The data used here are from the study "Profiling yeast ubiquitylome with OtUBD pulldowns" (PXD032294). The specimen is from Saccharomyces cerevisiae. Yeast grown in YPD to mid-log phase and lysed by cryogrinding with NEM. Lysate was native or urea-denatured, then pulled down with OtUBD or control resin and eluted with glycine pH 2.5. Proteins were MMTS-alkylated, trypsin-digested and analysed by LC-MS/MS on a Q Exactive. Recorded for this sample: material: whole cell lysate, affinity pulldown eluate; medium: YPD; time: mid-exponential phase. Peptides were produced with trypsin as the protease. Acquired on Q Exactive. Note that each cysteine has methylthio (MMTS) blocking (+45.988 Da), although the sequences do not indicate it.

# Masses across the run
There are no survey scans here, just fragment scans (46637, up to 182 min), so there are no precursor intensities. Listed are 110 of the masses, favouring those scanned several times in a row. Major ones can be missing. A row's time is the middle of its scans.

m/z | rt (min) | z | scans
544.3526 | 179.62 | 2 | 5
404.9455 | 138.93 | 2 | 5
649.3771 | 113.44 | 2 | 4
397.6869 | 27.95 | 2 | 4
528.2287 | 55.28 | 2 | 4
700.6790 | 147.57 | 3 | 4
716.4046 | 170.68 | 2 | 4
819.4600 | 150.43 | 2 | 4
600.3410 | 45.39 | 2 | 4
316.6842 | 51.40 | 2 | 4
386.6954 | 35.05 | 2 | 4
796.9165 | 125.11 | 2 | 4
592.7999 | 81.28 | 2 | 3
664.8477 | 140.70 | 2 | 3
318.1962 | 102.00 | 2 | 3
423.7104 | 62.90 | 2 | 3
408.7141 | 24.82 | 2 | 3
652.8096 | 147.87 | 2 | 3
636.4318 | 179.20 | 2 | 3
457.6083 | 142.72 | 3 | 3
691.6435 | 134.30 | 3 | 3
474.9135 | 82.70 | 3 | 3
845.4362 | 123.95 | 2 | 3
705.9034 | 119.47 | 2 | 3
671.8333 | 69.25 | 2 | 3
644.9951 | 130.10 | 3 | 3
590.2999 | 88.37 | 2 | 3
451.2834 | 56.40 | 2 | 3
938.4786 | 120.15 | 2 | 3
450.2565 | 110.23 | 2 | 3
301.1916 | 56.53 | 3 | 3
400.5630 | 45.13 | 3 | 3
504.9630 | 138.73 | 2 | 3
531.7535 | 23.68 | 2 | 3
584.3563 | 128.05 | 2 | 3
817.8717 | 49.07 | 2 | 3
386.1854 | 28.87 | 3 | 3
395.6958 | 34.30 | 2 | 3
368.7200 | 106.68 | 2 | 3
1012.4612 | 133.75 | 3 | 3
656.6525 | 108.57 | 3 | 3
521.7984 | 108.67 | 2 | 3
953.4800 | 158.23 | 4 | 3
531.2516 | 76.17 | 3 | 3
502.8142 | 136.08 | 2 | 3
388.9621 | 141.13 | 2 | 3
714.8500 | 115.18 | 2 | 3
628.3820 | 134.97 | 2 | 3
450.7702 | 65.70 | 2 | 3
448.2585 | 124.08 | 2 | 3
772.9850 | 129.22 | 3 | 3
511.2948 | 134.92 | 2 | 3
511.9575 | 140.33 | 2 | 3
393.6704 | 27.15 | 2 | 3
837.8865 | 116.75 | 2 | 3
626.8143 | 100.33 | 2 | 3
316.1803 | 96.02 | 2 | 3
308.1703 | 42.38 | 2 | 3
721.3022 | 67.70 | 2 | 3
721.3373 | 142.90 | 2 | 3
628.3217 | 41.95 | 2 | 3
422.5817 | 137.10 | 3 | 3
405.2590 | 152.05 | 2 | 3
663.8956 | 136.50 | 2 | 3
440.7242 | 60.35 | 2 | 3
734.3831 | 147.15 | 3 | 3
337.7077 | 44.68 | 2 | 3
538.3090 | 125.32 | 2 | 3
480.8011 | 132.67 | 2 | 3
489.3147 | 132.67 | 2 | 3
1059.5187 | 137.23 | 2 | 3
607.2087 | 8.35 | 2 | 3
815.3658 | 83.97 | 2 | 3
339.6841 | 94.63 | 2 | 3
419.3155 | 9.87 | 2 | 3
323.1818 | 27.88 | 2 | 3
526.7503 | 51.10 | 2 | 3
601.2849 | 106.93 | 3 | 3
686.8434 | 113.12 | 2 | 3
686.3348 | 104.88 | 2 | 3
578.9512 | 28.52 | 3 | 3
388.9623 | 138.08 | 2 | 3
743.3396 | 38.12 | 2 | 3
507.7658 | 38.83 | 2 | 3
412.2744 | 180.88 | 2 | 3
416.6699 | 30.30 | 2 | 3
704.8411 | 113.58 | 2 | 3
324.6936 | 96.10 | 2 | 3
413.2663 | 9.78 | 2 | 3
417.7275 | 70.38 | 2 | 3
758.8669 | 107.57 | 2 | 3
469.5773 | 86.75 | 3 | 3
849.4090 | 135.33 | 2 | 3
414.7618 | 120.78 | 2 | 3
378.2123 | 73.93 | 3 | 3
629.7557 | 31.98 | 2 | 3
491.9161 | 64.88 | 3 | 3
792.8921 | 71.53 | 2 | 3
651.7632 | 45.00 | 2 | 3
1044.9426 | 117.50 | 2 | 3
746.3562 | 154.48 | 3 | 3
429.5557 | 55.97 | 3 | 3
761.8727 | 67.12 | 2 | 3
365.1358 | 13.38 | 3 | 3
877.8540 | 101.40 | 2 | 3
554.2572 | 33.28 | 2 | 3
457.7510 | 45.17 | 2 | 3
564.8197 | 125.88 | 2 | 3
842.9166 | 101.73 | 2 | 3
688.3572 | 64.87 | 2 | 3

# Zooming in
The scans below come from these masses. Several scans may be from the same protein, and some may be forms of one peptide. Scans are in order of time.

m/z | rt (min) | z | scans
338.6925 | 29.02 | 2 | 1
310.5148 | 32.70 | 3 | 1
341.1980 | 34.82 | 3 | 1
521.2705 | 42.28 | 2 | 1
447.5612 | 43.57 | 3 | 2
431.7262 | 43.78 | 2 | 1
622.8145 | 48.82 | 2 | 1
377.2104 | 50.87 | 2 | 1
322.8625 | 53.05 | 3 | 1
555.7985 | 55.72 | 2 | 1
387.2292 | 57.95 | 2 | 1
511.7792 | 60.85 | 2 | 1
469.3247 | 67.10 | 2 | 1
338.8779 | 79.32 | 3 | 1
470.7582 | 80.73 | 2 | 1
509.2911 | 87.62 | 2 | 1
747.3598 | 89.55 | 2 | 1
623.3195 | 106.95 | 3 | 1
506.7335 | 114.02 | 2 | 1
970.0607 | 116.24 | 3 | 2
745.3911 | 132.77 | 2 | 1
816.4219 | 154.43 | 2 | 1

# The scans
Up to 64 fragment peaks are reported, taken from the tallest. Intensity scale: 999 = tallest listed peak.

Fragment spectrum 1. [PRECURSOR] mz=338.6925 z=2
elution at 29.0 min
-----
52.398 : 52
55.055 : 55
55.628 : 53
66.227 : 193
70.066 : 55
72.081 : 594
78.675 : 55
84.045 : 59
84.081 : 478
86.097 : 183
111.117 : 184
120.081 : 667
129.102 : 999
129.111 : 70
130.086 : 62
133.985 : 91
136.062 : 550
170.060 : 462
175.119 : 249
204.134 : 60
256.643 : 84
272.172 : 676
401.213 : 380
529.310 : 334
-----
Fragment assignments: nothing assigned
Peptide call: not identified

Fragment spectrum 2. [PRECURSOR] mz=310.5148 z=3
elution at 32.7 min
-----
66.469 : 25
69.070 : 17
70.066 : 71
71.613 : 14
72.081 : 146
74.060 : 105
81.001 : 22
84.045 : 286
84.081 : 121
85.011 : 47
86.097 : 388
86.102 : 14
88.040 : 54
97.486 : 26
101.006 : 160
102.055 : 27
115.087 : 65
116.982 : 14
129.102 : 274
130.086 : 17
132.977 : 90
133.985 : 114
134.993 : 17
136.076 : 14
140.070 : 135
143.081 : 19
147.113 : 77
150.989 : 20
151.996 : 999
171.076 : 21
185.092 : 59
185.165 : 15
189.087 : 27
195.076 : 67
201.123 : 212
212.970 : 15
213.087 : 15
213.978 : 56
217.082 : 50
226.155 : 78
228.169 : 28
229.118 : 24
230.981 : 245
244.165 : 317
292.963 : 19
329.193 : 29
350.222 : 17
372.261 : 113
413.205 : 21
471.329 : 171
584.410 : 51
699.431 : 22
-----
Fragment assignments:
70.07 imm(P)
72.08 imm(V)
74.06 y1^2
84.05 imm(E-18)
84.08 imm(K-17)
86.10 imm(L/I)
88.04 imm(D)
102.06 a1
129.10 y1-18
130.09 y1-17
147.11 y1
213.09 b2-18
226.16 y2-18
244.17 y2
350.22 y6^2
372.26 y3
471.33 y4
584.41 y5
699.43 y6
Peptide call: ETDIVKPK
Assignment confidence: high, 99%

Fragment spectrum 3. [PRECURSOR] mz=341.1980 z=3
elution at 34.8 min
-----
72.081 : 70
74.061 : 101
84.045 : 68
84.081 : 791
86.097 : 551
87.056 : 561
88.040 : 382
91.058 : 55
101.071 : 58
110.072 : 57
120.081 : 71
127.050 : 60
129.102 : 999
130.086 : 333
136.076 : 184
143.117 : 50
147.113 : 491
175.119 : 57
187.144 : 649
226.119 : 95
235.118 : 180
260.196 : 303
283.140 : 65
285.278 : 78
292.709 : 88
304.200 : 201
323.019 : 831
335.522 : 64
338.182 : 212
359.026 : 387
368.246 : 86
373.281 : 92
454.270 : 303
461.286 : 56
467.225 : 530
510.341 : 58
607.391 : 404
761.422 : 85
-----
Fragment assignments:
74.06 y1^2
84.08 imm(K-17)
86.10 imm(L/I)
87.06 a1
88.04 imm(D)
110.07 imm(H)
129.10 y1-18
130.09 y1-17
147.11 y1
187.14 y3^2
235.12 int PH
260.20 y2
304.20 y5^2
335.52 precursor-17^3
368.25 y6^2
373.28 y3
454.27 y8^2
461.29 int PHLL
510.34 y4
607.39 y5
Peptide call: NGDKPHLLK
Assignment confidence: high, 99%

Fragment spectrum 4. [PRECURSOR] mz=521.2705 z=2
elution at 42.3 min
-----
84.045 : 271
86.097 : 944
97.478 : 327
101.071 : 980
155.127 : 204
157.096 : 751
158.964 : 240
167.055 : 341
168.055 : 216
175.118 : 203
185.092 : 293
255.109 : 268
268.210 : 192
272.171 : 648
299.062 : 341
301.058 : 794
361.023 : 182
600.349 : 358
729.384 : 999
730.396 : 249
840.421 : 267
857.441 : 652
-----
Fragment assignments:
84.05 imm(E-18)
86.10 imm(L/I)
101.07 imm(Q)
157.10 a2
175.12 y1
185.09 b2
272.17 y2
600.35 y5
729.38 y6
840.42 y7-17
857.44 y7
Peptide call: SPQENTLPR
Assignment confidence: high, 99%

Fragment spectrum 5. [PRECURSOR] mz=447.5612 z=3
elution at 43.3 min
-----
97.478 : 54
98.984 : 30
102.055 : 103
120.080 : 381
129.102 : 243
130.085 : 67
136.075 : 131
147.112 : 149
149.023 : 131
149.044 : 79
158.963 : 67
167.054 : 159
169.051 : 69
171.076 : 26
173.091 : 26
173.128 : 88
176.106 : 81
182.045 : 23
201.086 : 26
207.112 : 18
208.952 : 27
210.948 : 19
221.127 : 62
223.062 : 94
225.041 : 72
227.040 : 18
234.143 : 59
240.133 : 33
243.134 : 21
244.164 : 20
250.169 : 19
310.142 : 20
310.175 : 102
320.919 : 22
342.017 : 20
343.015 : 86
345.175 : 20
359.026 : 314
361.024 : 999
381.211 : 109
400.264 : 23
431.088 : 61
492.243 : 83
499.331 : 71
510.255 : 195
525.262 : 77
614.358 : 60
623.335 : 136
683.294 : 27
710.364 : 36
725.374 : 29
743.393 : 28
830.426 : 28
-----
Fragment assignments:
102.06 a1
129.10 y1-18
130.09 y1-17
136.08 imm(Y)
147.11 y1
240.13 b2-18
310.18 y2
381.21 y3
492.24 y4-18
510.26 y4
623.34 y5
710.36 y6
Peptide call: EKATNSSLEAYK
Assignment confidence: high, 99%

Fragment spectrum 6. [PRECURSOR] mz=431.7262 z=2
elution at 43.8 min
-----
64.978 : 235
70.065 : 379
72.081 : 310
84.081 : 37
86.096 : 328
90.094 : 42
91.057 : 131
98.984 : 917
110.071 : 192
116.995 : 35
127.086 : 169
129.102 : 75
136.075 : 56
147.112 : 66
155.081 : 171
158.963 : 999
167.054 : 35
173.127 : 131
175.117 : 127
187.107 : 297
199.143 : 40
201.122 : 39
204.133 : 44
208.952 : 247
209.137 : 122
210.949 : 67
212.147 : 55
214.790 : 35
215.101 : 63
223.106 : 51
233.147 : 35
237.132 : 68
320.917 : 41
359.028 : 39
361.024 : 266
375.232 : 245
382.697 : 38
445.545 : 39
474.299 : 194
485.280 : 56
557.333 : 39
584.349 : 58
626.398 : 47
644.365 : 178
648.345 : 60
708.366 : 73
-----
Fragment assignments:
70.07 imm(P)
72.08 imm(V)
86.10 imm(L/I)
127.09 a2
155.08 b2
175.12 y1
375.23 y3
474.30 y4
557.33 y5-64
644.37 y6-64
708.37 y6
Peptide call: GPSM(+15.99)VLSR
Assignment confidence: fairly high, 95%

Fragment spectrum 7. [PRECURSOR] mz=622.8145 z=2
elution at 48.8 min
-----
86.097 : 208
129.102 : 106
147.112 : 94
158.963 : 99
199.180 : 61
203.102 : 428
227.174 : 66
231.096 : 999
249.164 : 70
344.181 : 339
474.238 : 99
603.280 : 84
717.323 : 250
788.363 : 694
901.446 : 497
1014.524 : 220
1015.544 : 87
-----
Fragment assignments:
86.10 imm(L/I)
199.18 int IL-28
203.10 a2
227.17 int IL
231.10 b2
344.18 b3
474.24 y4
603.28 y5
717.32 y6
788.36 y7
901.45 y8
1014.52 y9
Peptide call: TEILANEQGNR
Assignment confidence: high, 99%

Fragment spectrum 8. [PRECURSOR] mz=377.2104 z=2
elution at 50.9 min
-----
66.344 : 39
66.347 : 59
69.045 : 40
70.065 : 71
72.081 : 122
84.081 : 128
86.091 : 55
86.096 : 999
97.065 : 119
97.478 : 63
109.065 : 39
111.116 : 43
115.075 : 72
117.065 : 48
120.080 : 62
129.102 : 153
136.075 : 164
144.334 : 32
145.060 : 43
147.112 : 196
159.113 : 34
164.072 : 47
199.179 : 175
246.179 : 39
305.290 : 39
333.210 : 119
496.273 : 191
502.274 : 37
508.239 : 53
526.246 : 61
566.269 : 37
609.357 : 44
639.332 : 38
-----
Fragment assignments:
72.08 imm(V)
84.08 imm(K-17)
86.10 imm(L/I)
117.07 a2
129.10 y1-18
136.08 imm(Y)
145.06 b2
147.11 y1
246.18 y2
333.21 y3
496.27 y4
508.24 b5
609.36 y5
Peptide call: GSLYSVK
Assignment confidence: high, 99%

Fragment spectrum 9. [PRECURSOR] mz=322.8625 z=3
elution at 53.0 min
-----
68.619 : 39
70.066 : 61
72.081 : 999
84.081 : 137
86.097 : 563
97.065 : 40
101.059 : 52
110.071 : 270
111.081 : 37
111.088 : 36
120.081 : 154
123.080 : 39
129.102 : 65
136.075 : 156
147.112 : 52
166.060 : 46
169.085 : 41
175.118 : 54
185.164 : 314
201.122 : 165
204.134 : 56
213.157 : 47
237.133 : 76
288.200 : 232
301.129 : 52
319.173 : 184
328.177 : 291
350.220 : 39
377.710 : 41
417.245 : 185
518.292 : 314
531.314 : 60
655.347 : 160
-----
Fragment assignments: nothing assigned
Peptide call: no confident match

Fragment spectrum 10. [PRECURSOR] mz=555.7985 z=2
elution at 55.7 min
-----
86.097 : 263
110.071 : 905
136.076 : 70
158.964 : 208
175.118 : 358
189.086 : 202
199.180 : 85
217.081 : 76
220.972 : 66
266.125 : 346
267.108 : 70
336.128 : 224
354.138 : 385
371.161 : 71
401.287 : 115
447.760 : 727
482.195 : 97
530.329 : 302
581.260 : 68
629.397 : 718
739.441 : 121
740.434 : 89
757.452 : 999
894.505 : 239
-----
Fragment assignments:
86.10 imm(L/I)
110.07 imm(H)
175.12 y1
189.09 a2
217.08 b2
266.13 int HQ
267.11 int EH
336.13 b3-18
354.14 b3
401.29 y3
447.76 y7^2
482.20 b4
530.33 y4
581.26 b5
629.40 y5
739.44 y6-18
740.43 y6-17
757.45 y6
894.51 y7
Peptide call: SEHQVELIR
Assignment confidence: high, 99%

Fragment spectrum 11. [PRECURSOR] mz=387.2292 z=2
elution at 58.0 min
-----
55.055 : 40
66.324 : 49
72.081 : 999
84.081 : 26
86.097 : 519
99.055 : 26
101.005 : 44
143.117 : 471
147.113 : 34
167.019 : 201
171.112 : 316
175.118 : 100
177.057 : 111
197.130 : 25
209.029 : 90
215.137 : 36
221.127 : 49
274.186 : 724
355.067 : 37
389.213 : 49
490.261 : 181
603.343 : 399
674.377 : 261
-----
Fragment assignments:
72.08 imm(V)
86.10 imm(L/I)
143.12 a2
171.11 b2
175.12 y1
215.14 int LT
274.19 y2
389.21 y3
490.26 y4
603.34 y5
674.38 y6
Peptide call: VALTDVR
Assignment confidence: high, 99%

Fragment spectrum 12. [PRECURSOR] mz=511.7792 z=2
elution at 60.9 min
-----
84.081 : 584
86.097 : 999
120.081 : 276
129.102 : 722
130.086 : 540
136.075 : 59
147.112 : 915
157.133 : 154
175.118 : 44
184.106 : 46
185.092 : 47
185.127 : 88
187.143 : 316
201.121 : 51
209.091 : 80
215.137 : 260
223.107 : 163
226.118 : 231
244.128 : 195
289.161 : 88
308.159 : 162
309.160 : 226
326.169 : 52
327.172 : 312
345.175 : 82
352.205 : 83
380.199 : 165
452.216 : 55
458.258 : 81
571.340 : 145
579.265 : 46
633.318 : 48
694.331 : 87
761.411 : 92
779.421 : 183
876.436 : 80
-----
Fragment assignments: nothing assigned
Peptide call: unidentified

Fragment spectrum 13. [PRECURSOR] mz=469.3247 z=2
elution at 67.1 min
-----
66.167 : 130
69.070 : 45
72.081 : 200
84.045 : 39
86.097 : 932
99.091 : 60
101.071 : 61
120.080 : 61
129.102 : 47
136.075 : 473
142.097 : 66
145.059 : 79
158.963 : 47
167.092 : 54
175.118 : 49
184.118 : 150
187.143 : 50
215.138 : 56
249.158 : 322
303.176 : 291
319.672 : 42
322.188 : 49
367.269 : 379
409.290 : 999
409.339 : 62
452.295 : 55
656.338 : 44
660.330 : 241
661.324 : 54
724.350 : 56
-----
Fragment assignments: nothing assigned
Peptide call: no reliable match

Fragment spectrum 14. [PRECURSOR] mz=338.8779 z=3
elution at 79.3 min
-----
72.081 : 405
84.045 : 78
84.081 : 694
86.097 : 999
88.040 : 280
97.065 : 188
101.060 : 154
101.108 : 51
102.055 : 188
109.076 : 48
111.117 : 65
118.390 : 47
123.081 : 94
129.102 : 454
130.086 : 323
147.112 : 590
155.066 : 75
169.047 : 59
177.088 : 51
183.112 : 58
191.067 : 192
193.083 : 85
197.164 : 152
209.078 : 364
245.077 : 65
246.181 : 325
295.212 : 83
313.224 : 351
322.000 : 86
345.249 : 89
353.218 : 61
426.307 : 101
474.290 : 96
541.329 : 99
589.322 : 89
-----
Fragment assignments:
72.08 imm(V)
84.05 imm(E-18)
84.08 imm(K-17)
86.10 imm(L/I)
88.04 imm(D)
101.11 a1
102.06 imm(E)
129.10 y1-18
130.09 y1-17
147.11 y1
183.11 b2-17
245.08 int DE
246.18 y2
295.21 b3-18
313.22 b3
345.25 y3
426.31 b4
474.29 y4
541.33 b5
589.32 y5
Peptide call: KALLDEVVK
Assignment confidence: high, 99%

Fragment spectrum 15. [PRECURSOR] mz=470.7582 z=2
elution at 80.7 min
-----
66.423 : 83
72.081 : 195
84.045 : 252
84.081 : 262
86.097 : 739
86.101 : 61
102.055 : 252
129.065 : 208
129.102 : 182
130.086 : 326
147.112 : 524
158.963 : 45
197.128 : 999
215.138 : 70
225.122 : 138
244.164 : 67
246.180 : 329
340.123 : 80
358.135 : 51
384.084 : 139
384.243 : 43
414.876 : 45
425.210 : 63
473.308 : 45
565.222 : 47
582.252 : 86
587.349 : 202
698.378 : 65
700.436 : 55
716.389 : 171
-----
Fragment assignments:
72.08 imm(V)
84.05 a1
84.08 imm(K-17)
86.10 imm(L/I)
102.06 imm(E)
129.10 y1-18
130.09 y1-17
147.11 y1
197.13 a2
225.12 b2
246.18 y2
340.12 int ENN-18
358.14 int ENN
473.31 y4
565.22 b5-17
582.25 b5
587.35 y5
698.38 y6-18
716.39 y6
Peptide call: (-17.03)-QIENNIVK
Assignment confidence: high, 99%

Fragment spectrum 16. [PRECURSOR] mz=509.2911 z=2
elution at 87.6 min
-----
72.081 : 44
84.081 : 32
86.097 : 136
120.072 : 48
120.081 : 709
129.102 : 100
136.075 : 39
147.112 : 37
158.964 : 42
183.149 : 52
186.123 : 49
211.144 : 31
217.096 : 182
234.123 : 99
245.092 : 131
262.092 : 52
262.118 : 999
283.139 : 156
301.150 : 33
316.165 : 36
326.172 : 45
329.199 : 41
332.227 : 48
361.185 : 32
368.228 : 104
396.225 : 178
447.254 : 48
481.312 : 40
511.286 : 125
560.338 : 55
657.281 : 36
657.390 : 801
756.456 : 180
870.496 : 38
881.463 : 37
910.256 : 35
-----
Fragment assignments:
72.08 imm(V)
84.08 imm(K-17)
86.10 imm(L/I)
120.08 imm(F)
129.10 y1-18
147.11 y1
183.15 int PL-28
186.12 int GK
211.14 int PL
234.12 a2
245.09 b2-17
262.12 b2
301.15 int DGK
326.17 int PLD
329.20 y6^2
332.23 y3
361.19 b3
447.25 y4
511.29 int PLDGK
560.34 y5
657.39 y6
756.46 y7
870.50 y8
Peptide call: FNVPLDGKK
Assignment confidence: high, 99%

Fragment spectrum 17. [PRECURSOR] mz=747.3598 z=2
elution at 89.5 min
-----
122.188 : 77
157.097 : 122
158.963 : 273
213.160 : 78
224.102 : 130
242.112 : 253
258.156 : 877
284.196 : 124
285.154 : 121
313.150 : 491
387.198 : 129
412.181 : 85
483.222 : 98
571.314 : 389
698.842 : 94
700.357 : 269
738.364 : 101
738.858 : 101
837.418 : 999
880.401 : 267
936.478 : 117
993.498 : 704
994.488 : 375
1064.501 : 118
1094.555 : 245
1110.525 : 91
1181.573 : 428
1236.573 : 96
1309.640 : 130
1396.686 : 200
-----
Fragment assignments:
837.42 y8
993.50 y9
1094.56 y10
1181.57 y11
Peptide call: SSHSTRKSSSSDAR picked at isotope +1
Assignment confidence: medium, 70%

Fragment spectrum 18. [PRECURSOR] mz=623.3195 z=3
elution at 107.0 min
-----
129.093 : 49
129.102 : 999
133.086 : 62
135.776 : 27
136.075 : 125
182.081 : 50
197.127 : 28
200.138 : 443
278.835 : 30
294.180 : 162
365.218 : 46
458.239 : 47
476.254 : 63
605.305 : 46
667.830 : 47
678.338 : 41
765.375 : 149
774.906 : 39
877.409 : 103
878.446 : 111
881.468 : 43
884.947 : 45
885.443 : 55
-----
Fragment assignments: nothing assigned
Peptide call: no peptide assigned

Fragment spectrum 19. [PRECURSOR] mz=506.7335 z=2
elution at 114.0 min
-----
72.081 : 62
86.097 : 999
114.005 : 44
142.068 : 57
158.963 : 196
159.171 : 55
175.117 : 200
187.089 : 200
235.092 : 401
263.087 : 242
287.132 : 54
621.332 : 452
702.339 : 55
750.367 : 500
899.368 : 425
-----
Fragment assignments:
86.10 imm(L/I)
175.12 y1
235.09 a2
263.09 b2
287.13 y2-17
621.33 y5
750.37 y6
899.37 y7
Peptide call: LCELGFER
Assignment confidence: high, 99%

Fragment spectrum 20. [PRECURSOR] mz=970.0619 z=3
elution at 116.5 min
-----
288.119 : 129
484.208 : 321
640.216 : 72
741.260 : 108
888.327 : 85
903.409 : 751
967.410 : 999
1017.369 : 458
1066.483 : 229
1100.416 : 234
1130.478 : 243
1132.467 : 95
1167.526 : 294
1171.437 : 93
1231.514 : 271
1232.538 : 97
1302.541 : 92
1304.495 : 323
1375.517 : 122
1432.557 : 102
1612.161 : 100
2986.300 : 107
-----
Fragment assignments:
288.12 int TAD
484.21 y8^2
640.22 b5
741.26 b6
888.33 b7
903.41 y8-64
967.41 y8
1017.37 b8
1100.42 b9-18
1130.48 y9
1167.53 y10-64
1171.44 b10-18
1231.51 y10
1302.54 y11
1304.50 b11
1375.52 b12
1432.56 b13
Peptide call: (+42.01)-SDEEHTFETADAGSSATYPM(+15.99)QCSALR
Assignment confidence: fairly high, 90%

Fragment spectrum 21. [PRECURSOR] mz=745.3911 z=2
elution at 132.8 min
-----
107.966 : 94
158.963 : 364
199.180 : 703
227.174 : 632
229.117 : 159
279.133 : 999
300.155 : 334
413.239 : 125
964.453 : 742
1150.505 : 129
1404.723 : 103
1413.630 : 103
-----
Fragment assignments:
199.18 a2
227.17 b2
229.12 int LD
300.16 int LDA
413.24 int LLDA
964.45 y10
1150.51 y12
Peptide call: ILLDAPCSGTGVIGK
Assignment confidence: low, 60%

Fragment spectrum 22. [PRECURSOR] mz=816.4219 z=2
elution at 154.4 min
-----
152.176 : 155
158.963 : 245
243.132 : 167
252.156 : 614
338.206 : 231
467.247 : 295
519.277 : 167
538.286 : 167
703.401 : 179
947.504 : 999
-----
Fragment assignments:
243.13 int IE
338.21 b3
467.25 b4
519.28 y5
538.29 b5
703.40 y7
947.50 y9
Peptide call: (-17.03)-QLIEAM(+15.99)PFAIVGSEK
Assignment confidence: fairly high, 90%

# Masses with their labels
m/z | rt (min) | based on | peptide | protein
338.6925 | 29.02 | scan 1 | unassigned | -
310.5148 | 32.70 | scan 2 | ETDIVKPK | MBF1
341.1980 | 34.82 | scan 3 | NGDKPHLLK | RPL6B
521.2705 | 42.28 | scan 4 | SPQENTLPR | CYC8
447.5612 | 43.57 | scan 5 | EKATNSSLEAYK | BMH2
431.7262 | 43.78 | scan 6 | GPSM(+15.99)VLSR | PWP1
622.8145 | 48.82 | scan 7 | TEILANEQGNR | KAR2
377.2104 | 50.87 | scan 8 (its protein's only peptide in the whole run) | GSLYSVK | SEH1 (rests on one peptide)
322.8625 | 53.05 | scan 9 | unassigned | -
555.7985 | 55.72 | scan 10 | SEHQVELIR | BMH2
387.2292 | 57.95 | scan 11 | VALTDVR | PWP1
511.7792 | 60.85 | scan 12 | unassigned | -
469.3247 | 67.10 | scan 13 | unassigned | -
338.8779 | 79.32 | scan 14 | KALLDEVVK | PGK1
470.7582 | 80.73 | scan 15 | (-17.03)-QIENNIVK | PUB1
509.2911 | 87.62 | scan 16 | FNVPLDGKK | PGK1
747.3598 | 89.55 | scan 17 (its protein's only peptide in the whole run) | SSHSTRKSSSSDAR picked at isotope +1 (uncertain) | PMD1, if the peptide is right (rests on one peptide)
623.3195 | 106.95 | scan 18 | unassigned | -
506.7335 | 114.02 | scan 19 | LCELGFER | RAD23
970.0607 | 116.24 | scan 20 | (+42.01)-SDEEHTFETADAGSSATYPM(+15.99)QCSALR | HYP2
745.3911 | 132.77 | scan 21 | ILLDAPCSGTGVIGK (uncertain) | NOP2, if the peptide is right
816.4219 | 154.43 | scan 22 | (-17.03)-QLIEAM(+15.99)PFAIVGSEK | CDC12

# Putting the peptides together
- Scans 5 and 10: 2 peptides of Protein BMH2 (BMH2, P34730). These scans cover residues 77-85 and 144-155 of its 273 residues.
- Scans 6 and 11: 2 peptides of Periodic tryptophan protein 1 (PWP1, P21304). These scans cover residues 356-362 and 463-470 of its 576 residues.
- Scans 14 and 16: 2 peptides of Phosphoglycerate kinase (PGK1, P00560). These scans cover residues 25-33 and 351-359 of its 416 residues.